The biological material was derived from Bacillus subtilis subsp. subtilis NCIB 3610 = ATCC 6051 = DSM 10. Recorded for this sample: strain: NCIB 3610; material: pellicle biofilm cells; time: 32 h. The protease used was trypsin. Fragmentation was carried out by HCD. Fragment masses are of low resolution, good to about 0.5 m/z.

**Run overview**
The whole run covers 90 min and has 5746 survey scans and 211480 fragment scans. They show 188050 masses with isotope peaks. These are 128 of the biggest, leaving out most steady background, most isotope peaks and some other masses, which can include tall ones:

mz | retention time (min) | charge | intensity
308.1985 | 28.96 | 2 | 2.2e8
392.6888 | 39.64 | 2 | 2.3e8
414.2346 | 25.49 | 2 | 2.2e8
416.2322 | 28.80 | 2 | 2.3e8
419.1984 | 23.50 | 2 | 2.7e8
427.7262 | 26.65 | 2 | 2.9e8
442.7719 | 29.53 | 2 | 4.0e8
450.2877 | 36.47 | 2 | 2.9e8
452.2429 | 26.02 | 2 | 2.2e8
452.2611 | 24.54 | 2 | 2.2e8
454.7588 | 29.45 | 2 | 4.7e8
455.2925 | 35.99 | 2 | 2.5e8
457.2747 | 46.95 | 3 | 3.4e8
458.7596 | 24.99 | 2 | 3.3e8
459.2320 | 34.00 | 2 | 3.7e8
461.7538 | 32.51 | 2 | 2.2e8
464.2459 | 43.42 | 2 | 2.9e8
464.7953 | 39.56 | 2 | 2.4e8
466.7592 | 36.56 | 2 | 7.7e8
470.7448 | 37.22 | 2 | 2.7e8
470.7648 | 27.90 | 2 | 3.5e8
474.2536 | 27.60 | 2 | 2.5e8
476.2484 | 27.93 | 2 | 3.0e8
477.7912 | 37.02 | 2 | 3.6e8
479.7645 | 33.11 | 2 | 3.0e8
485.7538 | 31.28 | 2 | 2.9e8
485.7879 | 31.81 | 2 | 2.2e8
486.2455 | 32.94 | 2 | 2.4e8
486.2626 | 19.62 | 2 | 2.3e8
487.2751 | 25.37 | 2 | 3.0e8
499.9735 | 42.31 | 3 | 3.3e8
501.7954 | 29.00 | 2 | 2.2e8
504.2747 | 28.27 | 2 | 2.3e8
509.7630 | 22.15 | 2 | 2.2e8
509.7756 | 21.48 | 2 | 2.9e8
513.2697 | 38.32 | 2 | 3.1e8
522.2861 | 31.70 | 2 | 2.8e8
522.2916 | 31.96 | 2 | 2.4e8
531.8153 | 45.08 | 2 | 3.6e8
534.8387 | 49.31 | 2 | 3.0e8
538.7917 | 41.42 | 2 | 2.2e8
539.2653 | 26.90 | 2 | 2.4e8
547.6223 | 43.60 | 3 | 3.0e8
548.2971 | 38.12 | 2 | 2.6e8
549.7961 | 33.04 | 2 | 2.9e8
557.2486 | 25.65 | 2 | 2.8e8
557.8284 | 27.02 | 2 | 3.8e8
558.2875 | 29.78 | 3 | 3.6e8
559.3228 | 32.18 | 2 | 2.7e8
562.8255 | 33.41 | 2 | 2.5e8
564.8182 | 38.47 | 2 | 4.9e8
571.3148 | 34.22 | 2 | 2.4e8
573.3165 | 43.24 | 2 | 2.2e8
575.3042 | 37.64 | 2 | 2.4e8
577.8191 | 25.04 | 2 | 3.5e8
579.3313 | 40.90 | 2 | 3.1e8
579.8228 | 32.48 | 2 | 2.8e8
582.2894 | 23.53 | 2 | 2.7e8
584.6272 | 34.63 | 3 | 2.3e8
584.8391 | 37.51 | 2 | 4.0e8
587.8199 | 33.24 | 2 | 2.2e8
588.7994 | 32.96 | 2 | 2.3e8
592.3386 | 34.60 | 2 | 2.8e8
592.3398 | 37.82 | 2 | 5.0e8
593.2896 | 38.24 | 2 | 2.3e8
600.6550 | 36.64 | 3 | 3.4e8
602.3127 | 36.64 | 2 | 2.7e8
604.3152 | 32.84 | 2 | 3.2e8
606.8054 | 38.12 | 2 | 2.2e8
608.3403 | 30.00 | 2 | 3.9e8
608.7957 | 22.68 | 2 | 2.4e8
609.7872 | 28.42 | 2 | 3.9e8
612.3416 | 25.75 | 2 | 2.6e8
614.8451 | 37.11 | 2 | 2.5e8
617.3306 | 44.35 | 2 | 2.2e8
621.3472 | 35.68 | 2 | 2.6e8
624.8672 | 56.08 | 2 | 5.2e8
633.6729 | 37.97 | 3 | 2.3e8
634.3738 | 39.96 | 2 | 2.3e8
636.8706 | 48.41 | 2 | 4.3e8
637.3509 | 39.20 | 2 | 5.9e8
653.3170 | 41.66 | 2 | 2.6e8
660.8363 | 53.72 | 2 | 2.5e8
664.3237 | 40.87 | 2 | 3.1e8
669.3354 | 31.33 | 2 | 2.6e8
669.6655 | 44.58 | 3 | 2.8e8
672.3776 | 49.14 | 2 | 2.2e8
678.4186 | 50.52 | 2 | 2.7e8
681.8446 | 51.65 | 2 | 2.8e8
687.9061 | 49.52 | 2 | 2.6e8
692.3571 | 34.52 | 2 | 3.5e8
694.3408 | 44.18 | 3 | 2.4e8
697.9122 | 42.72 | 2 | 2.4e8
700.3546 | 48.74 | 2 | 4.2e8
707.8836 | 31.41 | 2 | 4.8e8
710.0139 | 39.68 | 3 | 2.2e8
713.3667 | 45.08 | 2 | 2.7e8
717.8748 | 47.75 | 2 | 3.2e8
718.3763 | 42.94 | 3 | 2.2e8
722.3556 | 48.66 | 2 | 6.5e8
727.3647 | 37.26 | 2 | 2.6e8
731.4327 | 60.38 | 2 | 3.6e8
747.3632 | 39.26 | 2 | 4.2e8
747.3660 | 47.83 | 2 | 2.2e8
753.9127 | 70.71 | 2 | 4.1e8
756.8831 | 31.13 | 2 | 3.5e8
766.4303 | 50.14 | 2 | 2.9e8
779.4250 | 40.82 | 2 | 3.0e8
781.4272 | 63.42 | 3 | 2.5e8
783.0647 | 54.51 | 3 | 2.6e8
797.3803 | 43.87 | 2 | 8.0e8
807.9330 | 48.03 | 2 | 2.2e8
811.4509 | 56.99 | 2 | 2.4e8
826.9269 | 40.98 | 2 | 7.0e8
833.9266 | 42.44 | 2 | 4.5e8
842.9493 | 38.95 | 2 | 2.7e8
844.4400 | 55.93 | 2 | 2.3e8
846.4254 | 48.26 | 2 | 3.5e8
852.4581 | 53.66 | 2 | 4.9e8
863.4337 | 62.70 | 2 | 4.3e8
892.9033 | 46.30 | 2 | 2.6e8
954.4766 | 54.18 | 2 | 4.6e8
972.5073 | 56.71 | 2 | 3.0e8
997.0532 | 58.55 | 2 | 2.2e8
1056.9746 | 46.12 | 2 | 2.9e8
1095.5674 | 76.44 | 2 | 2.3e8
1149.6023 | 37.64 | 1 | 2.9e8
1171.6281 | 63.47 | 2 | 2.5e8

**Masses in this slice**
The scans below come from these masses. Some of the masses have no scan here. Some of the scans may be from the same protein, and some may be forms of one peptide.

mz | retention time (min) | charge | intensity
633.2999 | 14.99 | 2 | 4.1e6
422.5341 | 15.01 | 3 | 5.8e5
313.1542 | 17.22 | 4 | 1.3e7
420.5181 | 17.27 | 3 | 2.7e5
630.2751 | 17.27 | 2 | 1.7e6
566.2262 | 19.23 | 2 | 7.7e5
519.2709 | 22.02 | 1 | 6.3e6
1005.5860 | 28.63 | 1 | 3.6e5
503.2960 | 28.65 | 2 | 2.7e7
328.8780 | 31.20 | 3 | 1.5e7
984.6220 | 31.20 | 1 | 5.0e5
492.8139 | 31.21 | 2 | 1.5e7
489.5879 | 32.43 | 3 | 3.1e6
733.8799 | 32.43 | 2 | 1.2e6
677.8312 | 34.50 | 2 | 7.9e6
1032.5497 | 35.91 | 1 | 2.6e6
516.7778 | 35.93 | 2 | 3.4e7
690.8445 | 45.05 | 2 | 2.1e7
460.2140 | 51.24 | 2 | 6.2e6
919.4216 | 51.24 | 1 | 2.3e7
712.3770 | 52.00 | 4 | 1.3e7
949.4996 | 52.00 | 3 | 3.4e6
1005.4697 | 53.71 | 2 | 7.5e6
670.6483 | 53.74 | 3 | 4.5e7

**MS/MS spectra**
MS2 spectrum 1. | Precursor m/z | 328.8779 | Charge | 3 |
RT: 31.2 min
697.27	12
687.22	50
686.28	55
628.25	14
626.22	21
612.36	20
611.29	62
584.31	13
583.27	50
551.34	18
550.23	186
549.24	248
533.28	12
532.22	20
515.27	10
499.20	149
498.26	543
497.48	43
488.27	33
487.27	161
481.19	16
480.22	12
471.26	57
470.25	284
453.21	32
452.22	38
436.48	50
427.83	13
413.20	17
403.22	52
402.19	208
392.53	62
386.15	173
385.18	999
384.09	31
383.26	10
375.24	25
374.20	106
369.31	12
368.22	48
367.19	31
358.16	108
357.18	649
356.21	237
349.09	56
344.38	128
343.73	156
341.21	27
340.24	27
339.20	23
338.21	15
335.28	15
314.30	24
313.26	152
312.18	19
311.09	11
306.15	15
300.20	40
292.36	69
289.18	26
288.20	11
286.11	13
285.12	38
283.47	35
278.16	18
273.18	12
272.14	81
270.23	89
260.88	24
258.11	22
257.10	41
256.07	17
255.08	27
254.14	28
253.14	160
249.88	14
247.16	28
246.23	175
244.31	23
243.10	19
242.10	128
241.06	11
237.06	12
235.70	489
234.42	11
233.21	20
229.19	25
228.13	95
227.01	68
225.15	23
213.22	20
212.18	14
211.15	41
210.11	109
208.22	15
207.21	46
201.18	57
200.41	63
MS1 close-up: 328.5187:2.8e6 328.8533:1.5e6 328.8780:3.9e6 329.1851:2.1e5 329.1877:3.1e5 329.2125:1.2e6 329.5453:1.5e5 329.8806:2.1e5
Peak labels:
ion	m/z
y2 +VK	246.23
y3 +Q	374.20
y4 +L	487.27
b2 +LR	270.23
b3 +D	385.18
b4 +I	498.26
b5 +L	611.29
y2-H2O	228.13
y3-H2O	356.21
b2-NH3	253.14
b3-H2O	367.19
a2	242.10
a3	357.18
y4-NH3 or a4	470.25
y3 isotope	375.24
b3 isotope	386.15
y4 isotope	488.27
b4 isotope	499.20
b5 isotope	612.36
Candidate peptides:
  LRDILQVK: 95%

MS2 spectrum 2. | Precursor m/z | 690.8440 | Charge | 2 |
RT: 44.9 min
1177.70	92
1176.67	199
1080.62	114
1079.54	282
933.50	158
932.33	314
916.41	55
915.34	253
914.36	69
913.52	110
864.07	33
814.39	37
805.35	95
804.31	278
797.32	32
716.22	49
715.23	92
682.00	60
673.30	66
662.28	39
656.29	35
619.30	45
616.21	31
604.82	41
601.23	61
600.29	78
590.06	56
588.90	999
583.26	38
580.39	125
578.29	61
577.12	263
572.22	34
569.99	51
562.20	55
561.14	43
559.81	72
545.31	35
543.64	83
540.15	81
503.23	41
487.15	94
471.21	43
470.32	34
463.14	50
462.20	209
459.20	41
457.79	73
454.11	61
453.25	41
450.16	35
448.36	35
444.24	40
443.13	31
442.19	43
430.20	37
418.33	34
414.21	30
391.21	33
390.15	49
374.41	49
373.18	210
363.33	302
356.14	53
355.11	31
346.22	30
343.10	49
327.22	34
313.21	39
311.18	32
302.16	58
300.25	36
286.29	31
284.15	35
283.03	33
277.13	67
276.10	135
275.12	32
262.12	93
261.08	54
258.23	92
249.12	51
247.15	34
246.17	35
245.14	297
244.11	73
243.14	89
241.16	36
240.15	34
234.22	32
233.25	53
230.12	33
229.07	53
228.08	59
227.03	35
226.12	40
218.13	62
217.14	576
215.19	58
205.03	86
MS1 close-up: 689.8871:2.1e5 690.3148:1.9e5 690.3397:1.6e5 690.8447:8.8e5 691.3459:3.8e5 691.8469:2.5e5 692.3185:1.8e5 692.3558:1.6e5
Peak labels:
ion	m/z
y2 +EK	276.10
y3 +S	363.33
y4 +V	462.20
y8	932.33
y9 +F	1079.54
y9^2	540.15
y10 +P	1176.67
y10^2	588.90
b2 +GF	205.03
b3 +P	302.16
y2-H2O	258.23
y4-H2O	444.24
y8-NH3	915.34
b3-H2O	284.15
y5 or b5	577.12
y7 or b7	804.31
y4 isotope	463.14
y8-NH3 isotope	916.41
y8 isotope	933.50
y9 isotope	1080.62
y10 isotope	1177.70
Candidate peptides:
  GFPFQNIDVSEK: 99%

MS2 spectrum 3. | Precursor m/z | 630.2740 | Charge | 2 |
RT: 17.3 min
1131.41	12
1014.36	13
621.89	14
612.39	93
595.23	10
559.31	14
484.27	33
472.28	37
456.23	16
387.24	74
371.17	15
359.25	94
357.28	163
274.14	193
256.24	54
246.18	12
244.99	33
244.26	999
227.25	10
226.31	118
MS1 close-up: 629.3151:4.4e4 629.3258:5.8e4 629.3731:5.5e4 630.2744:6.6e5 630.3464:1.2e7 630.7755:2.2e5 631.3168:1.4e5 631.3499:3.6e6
Peak labels:
ion	m/z
b8	1014.36
y3-H2O	357.28
Candidate peptides:
  KGC(cam)SYC(cam)EEVK: 60%
  other: 40%

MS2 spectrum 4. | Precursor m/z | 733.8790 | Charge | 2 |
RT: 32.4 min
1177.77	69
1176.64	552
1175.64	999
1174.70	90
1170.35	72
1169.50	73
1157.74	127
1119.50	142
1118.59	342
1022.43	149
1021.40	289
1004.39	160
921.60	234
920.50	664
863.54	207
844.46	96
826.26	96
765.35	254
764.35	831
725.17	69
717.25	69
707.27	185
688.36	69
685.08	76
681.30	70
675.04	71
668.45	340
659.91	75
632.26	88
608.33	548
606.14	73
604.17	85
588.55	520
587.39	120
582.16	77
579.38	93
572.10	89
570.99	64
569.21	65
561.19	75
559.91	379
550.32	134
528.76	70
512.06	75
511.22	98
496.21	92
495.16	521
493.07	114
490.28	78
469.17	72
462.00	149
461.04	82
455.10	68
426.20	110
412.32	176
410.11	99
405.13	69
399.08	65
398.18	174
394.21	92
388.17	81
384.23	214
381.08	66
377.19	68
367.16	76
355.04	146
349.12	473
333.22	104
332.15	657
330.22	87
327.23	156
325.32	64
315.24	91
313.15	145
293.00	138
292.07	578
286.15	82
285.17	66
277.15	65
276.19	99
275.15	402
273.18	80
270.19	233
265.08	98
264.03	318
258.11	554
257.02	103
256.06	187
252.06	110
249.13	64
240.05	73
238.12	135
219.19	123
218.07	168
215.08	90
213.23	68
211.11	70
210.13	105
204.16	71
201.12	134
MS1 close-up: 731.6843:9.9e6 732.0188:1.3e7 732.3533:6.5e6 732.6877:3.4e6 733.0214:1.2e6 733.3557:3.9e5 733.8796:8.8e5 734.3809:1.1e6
Peak labels:
ion	m/z
y2 +KK	275.15
y3 +G	332.15
y4 +Y	495.16
y5 +L	608.33
y6 +V	707.27
y7 +G	764.35
y8 +V	863.54
y9 +G	920.50
y10 +T	1021.40
y10^2	511.22
y11 +P	1118.59
y11^2	559.91
y12 +G	1175.64
y12^2	588.55
y13^2 +C(cam)	668.45
b2 +MC(cam)	292.07
b3 +G	349.12
b6 +PTG	604.17
y3-NH3	315.24
b7-H2O	685.08
a2	264.03
y4 isotope	496.21
y7 isotope	765.35
y9 isotope	921.60
y10 isotope	1022.43
y11 isotope	1119.50
y12 isotope	1176.64
Candidate peptides:
  MC(cam)GPTGVGVLYGKK: 99%

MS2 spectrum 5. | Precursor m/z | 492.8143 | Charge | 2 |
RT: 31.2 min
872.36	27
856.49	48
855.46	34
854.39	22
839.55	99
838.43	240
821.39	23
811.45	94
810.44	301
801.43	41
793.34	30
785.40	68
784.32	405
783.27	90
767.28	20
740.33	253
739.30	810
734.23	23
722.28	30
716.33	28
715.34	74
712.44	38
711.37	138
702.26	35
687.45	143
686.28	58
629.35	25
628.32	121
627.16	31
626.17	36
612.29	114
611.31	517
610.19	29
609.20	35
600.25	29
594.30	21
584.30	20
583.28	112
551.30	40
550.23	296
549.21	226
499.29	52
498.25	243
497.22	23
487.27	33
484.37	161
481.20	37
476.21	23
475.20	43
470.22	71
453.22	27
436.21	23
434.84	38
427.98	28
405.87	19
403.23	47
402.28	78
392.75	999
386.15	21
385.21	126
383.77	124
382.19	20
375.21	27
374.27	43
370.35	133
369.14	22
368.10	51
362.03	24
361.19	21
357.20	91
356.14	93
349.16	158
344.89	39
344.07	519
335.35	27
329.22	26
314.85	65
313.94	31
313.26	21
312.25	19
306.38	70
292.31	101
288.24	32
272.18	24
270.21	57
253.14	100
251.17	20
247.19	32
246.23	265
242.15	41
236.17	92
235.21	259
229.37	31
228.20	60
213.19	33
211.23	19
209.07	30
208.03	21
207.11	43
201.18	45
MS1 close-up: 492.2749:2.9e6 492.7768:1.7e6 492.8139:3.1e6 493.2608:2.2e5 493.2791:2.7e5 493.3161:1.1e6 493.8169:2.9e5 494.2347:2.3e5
Same neutral mass as scan 1, in a different charge state and at about the same time. The peaks in common include that scan's b2, b3, b4, b5, y2, y3 and y4.
Peak labels:
ion	m/z
y2 +VK	246.23
y3 +Q	374.27
y4 +L	487.27
y6 +DI	715.34
b2 +LR	270.21
b3 +D	385.21
b4 +I	498.25
b5 +L	611.31
b6 +Q	739.30
b6^2	370.35
b7 +V	838.43
y3-H2O	356.14
b2-NH3	253.14
b3-NH3	368.10
b4-NH3	481.20
b5-NH3	594.30
b7-NH3	821.39
a2	242.15
a6	711.37
y5-NH3 or a5	583.28
b3 isotope	386.15
b4 isotope	499.29
b5 isotope	612.29
y6 isotope	716.33
b6 isotope	740.33
b7 isotope	839.55
Candidate peptides:
  LRDILQVK: 99%

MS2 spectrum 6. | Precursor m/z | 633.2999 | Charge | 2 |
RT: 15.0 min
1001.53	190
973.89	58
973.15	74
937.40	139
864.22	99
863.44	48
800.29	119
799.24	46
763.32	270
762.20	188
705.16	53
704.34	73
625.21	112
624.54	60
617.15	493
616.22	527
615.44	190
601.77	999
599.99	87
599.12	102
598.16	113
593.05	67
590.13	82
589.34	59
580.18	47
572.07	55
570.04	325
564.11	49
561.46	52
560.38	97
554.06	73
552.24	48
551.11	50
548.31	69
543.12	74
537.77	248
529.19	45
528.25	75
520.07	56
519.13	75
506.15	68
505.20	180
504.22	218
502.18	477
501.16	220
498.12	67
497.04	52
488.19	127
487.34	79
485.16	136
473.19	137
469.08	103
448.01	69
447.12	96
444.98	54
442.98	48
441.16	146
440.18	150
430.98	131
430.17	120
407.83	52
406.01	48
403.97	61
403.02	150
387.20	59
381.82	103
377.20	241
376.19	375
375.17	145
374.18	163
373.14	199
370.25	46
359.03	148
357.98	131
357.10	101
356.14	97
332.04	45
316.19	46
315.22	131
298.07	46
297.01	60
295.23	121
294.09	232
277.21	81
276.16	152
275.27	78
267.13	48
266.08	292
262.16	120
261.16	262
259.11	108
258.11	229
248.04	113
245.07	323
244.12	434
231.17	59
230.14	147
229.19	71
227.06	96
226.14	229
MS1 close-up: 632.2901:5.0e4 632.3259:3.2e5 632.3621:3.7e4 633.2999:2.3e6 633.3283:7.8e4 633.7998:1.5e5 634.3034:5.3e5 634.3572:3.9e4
Peak labels:
ion	m/z
y2 +M(ox)K	294.09
y4 +PL	504.22
y7 +C(cam)AQ	863.44
b3 +AGH	266.08
b4 +H	403.02
b7 +C(cam)AQ	762.20
y2-H2O	276.16
b3-H2O	248.04
b6-H2O	616.22
Candidate peptides:
  AGHHC(cam)AQPLM(ox)K: 98%

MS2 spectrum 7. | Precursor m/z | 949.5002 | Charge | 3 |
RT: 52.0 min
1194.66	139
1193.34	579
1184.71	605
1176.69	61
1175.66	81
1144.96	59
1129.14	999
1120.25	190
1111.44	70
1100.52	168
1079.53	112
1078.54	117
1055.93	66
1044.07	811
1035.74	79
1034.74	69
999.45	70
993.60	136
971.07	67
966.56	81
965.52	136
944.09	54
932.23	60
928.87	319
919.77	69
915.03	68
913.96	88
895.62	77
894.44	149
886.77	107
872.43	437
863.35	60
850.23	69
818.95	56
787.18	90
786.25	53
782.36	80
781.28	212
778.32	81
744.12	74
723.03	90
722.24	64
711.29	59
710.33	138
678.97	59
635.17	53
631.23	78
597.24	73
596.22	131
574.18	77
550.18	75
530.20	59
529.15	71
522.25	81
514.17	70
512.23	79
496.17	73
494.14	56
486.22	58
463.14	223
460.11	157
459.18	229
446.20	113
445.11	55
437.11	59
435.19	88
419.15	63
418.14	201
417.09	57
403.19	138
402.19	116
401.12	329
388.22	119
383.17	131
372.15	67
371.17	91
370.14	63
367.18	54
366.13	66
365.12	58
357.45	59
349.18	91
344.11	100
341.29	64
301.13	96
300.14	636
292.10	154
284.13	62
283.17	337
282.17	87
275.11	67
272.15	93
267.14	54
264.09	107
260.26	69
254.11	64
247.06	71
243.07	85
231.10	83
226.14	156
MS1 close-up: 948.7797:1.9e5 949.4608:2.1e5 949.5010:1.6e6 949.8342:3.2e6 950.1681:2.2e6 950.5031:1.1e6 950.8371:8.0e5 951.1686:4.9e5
Peak labels:
ion	m/z
y2 +IK	260.26
y3 +Q	388.22
y4 +A	459.18
y5 +H	596.22
y6 +N	710.33
y7 +A	781.28
y8 +L	894.44
y9 +A	965.52
y10 +L	1078.54
y13^2 +HLD	722.24
y14^2 +E	787.18
y16^2 +GI	872.43
y17^2 +I	928.87
y19^2 +TE	1044.07
y20^2 +I	1100.52
b3 +GNQ	300.14
b4 +Y	463.14
b22^2	1194.66
y2-NH3	243.07
y3-H2O	370.14
y3-NH3	371.17
y11-H2O	1175.66
b4-H2O	445.11
b4-NH3	446.20
b5-NH3	574.18
a3	272.15
y6 isotope	711.29
y7 isotope	782.36
y8 isotope	895.62
y9 isotope	966.56
y11-H2O isotope	1176.69
Candidate peptides:
  GNQYQGITEIGIEHLDLALANHAQIK: 99%

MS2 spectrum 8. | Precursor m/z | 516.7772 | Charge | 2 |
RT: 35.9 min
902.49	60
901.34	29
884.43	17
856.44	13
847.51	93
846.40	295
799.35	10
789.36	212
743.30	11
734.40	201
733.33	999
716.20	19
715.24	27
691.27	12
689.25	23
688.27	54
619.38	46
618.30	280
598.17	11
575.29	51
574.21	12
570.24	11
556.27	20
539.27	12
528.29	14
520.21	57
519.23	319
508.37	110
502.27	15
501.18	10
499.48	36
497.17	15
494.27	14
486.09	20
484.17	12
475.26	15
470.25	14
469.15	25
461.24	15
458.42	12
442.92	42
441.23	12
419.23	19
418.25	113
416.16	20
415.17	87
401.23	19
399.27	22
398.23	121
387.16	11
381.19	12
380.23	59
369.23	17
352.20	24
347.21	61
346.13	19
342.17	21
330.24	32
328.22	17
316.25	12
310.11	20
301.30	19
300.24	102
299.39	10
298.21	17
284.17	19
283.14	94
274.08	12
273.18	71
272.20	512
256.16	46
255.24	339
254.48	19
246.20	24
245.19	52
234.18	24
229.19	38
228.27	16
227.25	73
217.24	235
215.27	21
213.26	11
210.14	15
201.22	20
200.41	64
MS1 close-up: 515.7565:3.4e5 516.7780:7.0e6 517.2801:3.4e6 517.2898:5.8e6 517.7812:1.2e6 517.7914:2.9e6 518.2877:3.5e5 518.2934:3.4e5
Peak labels:
ion	m/z
y3 +TAR	347.21
y4 +A	418.25
y5 +T	519.23
y6 +V	618.30
y7 +D	733.33
y8 +L	846.40
b2 +WL	300.24
b3 +D	415.17
y2-NH3	229.19
y3-NH3	330.24
y7-H2O	715.24
b2-NH3	283.14
a2	272.20
b3 isotope	416.16
y4 isotope	419.23
y5 isotope	520.21
y6 isotope	619.38
y7 isotope	734.40
y8 isotope	847.51
Candidate peptides:
  WLDVTATAR: 99%

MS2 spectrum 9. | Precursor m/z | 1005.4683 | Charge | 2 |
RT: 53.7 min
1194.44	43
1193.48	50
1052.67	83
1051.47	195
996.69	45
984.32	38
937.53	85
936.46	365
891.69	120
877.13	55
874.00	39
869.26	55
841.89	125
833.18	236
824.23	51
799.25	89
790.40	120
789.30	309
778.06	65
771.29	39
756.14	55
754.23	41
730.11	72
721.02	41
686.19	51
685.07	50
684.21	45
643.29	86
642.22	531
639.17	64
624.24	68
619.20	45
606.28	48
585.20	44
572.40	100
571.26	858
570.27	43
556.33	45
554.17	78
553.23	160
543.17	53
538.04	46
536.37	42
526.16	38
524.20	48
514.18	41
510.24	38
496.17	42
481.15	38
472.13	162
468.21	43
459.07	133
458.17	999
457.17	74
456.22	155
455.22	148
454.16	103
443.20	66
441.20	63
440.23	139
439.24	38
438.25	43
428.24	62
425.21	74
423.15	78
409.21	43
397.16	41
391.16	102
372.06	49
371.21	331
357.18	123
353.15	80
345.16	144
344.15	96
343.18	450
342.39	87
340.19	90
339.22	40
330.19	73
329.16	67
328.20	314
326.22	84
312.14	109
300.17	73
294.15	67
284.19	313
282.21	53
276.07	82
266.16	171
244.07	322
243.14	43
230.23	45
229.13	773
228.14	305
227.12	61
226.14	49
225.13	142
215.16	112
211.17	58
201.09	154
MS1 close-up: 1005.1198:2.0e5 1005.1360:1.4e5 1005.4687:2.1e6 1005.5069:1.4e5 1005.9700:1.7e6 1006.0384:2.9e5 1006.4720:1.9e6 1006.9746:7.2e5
Peak labels:
ion	m/z
y2 +HK	284.19
y3 +S	371.21
y4 +S	458.17
y6 +AL	642.22
y7 +F	789.30
y8 +F	936.46
y9 +D	1051.47
y10^2 +C(cam)	606.28
y14^2	841.89
y15^2 +V	891.69
b2 +ID	229.13
b3 +V	328.20
b4 +Q	456.22
b7 +DLD	799.25
y2-H2O	266.16
y3-H2O	353.15
y4-H2O	440.23
b2-H2O	211.17
b4-H2O	438.25
b5-H2O	553.23
a2	201.09
a3	300.17
a4	428.24
a5	543.17
y5 or b5	571.26
y3 isotope	372.06
y4 isotope	459.07
y6 isotope	643.29
y7 isotope	790.40
y8 isotope	937.53
y9 isotope	1052.67
Candidate peptides:
  IDVQDLDC(cam)DFFALSSHK: 99%

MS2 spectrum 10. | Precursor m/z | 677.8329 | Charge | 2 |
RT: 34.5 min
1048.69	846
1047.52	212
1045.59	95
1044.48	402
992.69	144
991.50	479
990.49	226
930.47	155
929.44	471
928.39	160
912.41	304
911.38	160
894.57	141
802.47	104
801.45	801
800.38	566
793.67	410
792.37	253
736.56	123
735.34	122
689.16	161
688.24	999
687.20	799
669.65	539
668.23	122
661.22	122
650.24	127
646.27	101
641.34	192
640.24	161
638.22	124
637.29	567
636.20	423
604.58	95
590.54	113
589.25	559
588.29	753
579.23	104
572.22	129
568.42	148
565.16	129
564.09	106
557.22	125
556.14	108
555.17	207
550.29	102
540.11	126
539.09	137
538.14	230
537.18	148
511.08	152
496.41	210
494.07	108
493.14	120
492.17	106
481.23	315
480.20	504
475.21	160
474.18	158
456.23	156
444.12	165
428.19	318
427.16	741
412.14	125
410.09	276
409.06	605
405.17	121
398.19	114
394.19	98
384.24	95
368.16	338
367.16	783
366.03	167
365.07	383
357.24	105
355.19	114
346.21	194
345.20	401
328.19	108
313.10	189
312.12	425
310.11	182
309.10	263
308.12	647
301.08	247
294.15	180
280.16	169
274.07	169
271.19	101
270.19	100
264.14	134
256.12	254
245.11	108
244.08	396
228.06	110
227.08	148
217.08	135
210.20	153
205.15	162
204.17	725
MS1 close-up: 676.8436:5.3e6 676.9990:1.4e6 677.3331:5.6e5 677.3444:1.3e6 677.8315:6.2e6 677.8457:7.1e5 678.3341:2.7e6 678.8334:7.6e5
Peak labels:
ion	m/z
y2 +GK	204.17
y3 +Y	367.16
y4 +L	480.20
y5 +V	579.23
y6 +G	636.20
y7 +V	735.34
y8 +G	792.37
y10 +PT	990.49
y11 +G	1047.52
b2 +M(ox)C(cam)	308.12
b3 +G	365.07
b4-H2O	444.12
a2	280.16
Candidate peptides:
  M(ox)C(cam)GPTGVGVLYGK: 90%

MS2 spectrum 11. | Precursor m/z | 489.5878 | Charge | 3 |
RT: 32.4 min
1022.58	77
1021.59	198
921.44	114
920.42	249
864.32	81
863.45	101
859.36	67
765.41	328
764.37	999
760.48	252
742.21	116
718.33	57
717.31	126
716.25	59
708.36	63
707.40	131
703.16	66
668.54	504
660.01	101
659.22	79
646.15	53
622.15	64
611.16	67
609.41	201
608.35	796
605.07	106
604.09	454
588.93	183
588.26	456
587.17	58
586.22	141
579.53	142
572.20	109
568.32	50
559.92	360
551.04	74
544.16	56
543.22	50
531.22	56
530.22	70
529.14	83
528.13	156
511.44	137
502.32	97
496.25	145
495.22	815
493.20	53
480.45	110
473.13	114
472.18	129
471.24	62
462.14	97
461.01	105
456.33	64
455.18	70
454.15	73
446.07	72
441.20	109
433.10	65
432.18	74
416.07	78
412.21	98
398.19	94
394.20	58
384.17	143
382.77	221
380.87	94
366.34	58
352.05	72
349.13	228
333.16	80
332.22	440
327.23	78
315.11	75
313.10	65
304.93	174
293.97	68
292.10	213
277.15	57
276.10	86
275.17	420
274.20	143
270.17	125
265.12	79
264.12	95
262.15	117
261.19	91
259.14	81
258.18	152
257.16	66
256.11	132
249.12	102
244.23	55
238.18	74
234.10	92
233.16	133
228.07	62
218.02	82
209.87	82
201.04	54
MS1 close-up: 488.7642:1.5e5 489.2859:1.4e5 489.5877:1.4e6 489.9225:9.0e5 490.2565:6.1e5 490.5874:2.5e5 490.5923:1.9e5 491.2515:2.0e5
Same neutral mass as scan 4, in a different charge state and at about the same time. Shared peaks include scan 4's y6, y7, y8, y10, y10^2, y11^2, y12^2 and y13^2.
Peak labels:
ion	m/z
y2 +KK	275.17
y3 +G	332.22
y4 +Y	495.22
y5 +L	608.35
y6 +V	707.40
y7 +G	764.37
y7^2	382.77
y8 +V	863.45
y8^2	432.18
y9^2 +G	461.01
y10 +T	1021.59
y10^2	511.44
y11^2 +P	559.92
y12^2 +G	588.26
y13^2 +C(cam)	668.54
b2 +MC(cam)	292.10
b3 +G	349.13
b6 +PTG	604.09
b8^2 +VG	380.87
b9 +V	859.36
b11^2 +LY	568.32
y2-NH3	258.18
b6-H2O	586.22
a2	264.12
y4 isotope	496.25
b6-H2O isotope	587.17
b6 isotope	605.07
y5 isotope	609.41
y6 isotope	708.36
y7 isotope	765.41
y10 isotope	1022.58
Candidate peptides:
  MC(cam)GPTGVGVLYGKK: 99%

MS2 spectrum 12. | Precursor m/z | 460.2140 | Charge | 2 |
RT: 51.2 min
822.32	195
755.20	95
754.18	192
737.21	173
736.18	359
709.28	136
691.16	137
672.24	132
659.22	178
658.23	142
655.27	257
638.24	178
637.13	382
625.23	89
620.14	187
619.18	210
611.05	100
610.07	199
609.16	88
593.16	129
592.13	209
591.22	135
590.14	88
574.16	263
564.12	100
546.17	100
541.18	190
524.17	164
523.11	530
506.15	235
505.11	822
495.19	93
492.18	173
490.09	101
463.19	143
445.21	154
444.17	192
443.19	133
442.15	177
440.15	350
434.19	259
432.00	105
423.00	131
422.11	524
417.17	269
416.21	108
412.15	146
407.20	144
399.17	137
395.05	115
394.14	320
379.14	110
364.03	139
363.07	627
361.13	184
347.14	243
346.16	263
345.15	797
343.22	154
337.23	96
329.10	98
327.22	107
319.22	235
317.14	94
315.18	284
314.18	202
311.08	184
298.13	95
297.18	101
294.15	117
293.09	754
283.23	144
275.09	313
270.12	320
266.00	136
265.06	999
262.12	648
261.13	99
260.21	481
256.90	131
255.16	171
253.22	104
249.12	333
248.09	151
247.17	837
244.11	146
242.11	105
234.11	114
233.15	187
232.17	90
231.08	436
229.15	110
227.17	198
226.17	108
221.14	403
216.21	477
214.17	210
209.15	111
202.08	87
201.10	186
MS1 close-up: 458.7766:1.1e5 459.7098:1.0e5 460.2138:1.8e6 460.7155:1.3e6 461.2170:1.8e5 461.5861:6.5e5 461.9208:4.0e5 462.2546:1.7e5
Peak labels:
ion	m/z
y3 +NVF	379.14
b2 +EY	293.09
b3 +F	440.15
b4 +T	541.18
b5 +N	655.27
b6 +V	754.18
y2-H2O	247.17
b2-H2O	275.09
b3-H2O	422.11
a3	412.15
y2 or a2	265.06
b3-H2O isotope	423.00
b6 isotope	755.20
Candidate peptides:
  EYFTNVF: 95%

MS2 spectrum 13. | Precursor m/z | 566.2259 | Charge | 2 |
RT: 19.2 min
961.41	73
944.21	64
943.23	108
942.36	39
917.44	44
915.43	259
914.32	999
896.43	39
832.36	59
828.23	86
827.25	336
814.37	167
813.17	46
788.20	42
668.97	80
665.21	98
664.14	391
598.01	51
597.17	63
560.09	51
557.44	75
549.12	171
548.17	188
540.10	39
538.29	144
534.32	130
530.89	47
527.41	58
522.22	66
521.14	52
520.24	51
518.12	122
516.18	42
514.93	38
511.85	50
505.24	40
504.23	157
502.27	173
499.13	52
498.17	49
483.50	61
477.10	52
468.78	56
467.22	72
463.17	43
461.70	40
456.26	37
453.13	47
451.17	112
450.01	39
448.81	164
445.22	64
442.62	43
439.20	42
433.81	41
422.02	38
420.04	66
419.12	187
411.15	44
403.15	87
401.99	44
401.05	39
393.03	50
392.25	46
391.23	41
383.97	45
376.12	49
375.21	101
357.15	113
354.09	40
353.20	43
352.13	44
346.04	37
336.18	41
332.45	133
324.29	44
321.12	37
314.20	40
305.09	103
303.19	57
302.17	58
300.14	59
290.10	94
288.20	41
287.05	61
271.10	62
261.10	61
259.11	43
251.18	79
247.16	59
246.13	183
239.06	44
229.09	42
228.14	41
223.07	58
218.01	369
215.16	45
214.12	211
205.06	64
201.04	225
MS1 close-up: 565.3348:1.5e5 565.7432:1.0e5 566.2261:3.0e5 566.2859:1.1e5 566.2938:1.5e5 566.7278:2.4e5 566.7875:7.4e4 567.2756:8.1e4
Peak labels:
ion	m/z
y2 +VK	246.13
y3 +E	375.21
y4 +E	504.23
y5 +C(cam)	664.14
y6 +Y	827.25
y7 +S	914.32
b2 +GC(cam)	218.01
b3 +S	305.09
y2-H2O	228.14
y2-NH3	229.09
y3-H2O	357.15
y7-H2O^2	448.81
b3-H2O	287.05
y4 isotope	505.24
y5 isotope	665.21
y6 isotope	828.23
y7 isotope	915.43
Candidate peptides:
  GC(cam)SYC(cam)EEVK: 99%

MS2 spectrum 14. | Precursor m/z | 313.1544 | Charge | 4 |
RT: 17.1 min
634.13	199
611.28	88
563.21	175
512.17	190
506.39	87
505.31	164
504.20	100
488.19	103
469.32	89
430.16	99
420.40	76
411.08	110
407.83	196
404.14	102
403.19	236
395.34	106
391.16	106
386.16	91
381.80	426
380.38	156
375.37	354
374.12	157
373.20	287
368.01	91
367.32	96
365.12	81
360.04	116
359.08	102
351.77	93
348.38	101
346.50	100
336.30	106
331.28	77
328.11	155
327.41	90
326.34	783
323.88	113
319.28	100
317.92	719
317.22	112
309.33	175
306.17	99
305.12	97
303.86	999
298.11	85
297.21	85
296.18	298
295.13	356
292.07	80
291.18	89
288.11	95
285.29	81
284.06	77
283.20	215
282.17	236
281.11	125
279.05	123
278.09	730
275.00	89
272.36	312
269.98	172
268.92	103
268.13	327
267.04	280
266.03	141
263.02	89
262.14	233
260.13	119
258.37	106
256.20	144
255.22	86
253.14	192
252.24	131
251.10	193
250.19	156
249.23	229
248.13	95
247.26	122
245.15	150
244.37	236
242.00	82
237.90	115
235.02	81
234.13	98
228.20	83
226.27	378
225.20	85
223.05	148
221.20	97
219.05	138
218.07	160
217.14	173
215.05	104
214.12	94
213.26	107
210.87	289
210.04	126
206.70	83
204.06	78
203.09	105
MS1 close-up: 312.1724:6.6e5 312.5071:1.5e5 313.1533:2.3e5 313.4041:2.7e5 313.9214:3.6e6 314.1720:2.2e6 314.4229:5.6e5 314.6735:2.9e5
Relative to scan 6, the neutral mass is about 16.00 Da lighter. The peaks in common include scan 6's b3 and b4. Shifted by that mass: scan 6's y2 to 278.09, y4 to 488.19.
Peak labels:
ion	m/z
y2 +MK	278.09
y3 +L	391.16
y4 +P	488.19
b3 +AGH	266.03
b4 +H	403.19
b5 +C(cam)	563.21
b6 +A	634.13
b6^2	317.92
b7^2 +Q	381.80
Candidate peptides:
  AGHHC(cam)AQPLMK: 99%

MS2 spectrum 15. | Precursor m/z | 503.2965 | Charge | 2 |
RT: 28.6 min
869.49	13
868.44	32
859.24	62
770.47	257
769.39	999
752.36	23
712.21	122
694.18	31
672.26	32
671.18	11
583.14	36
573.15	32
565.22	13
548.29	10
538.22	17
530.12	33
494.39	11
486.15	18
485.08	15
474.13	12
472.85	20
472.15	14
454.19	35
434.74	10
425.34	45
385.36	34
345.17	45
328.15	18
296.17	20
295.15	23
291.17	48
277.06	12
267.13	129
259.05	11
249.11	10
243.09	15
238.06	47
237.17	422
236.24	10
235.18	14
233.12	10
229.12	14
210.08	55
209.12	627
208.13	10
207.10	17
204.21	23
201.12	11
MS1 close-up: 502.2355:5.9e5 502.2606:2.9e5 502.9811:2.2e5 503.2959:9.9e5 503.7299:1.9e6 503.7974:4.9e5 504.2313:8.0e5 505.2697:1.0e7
Peak labels:
ion	m/z
y3 +IGR	345.17
y5 +VE	573.15
y6 +V	672.26
y7 +P	769.39
y7^2	385.36
y8 +V	868.44
b2 +HV	237.17
b5^2 +PVV	267.13
y7-NH3	752.36
a2	209.12
y7 isotope	770.47
y8 isotope	869.49
Candidate peptides:
  HVPVVEIGR: 99%

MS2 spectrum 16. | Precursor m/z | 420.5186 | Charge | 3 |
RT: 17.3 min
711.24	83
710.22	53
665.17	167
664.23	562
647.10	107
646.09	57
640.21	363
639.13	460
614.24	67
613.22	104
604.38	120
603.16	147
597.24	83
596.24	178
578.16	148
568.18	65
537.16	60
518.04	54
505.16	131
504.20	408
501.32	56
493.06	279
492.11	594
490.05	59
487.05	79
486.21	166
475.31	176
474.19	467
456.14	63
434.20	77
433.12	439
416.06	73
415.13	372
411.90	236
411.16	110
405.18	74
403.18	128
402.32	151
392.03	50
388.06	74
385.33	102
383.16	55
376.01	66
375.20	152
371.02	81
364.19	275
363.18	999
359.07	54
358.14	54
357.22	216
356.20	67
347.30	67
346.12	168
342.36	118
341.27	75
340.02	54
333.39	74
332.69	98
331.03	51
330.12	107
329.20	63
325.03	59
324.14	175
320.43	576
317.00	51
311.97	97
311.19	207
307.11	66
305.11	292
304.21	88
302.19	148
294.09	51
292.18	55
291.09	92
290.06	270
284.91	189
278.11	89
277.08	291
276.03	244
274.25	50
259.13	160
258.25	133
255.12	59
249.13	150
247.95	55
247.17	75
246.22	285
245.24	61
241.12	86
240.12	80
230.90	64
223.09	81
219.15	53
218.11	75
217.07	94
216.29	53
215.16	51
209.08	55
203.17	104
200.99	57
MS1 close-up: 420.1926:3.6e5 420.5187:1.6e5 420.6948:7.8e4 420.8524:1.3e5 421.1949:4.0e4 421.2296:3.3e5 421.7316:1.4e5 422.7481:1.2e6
Against scan 13, this peptide measures about 128.10 Da heavier. Shared peaks include scan 13's y2, y3, y4 and y5. Shifted by that mass: that scan's b2 to 346.12 (b3 here), b3 to 433.12 (b4 here).
Peak labels:
ion	m/z
y2 +VK	246.22
y3 +E	375.20
y4 +E	504.20
y5 +C(cam)	664.23
y5^2	332.69
b3 +KGC(cam)	346.12
b4 +S	433.12
b4^2	217.07
b5 +Y	596.24
y3-H2O	357.22
y4-H2O	486.21
b4 isotope	434.20
y4 isotope	505.16
b5 isotope	597.24
y5 isotope	665.17
Candidate peptides:
  KGC(cam)SYC(cam)EEVK: 99%

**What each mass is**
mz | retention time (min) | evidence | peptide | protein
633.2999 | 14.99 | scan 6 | AGHHC(cam)AQPLM(ox)K | sufS
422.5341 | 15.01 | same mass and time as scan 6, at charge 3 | AGHHC(cam)AQPLM(ox)K | sufS
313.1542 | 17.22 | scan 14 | AGHHC(cam)AQPLMK | sufS
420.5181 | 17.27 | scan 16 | KGC(cam)SYC(cam)EEVK | cmoI
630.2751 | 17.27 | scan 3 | KGC(cam)SYC(cam)EEVK (uncertain) | cmoI, if the peptide is right
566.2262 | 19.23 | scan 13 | GC(cam)SYC(cam)EEVK | cmoI
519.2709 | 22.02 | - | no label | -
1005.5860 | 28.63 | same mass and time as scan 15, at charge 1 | HVPVVEIGR | cmoI
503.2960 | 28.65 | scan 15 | HVPVVEIGR | cmoI
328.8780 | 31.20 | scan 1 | LRDILQVK | cmoI
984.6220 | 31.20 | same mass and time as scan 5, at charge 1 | LRDILQVK | cmoI
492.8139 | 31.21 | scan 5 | LRDILQVK | cmoI
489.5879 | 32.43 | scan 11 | MC(cam)GPTGVGVLYGKK | sufS
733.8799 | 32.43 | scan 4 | MC(cam)GPTGVGVLYGKK | sufS
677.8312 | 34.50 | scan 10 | M(ox)C(cam)GPTGVGVLYGK | sufS
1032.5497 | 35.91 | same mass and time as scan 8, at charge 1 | WLDVTATAR | sufS
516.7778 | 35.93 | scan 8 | WLDVTATAR | sufS
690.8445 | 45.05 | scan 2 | GFPFQNIDVSEK | cmoI
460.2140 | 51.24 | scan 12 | EYFTNVF | sufS
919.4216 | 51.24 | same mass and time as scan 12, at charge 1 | EYFTNVF | sufS
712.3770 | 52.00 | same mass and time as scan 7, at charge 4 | GNQYQGITEIGIEHLDLALANHAQIK | cmoI
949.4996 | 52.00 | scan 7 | GNQYQGITEIGIEHLDLALANHAQIK | cmoI
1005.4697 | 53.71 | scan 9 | IDVQDLDC(cam)DFFALSSHK | sufS
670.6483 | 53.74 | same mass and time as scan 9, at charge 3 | IDVQDLDC(cam)DFFALSSHK | sufS

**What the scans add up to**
- Scans 1, 2, 5, 7, 13, 15 and 16: 6 peptides of N-acetyl-S-hydroxy-L-cysteine reductase (cmoI, O34639). These scans cover residues 13-22, 29-40, 43-50 and 55-89 of its 93 residues. Scan 3 may belong here too.
- Scans 4, 6, 8, 9, 10, 11, 12 and 14: 6 peptides of Cysteine desulfurase SufS (sufS, O32164). These scans cover residues 208-238, 357-376 and 400-406 of its 406 residues.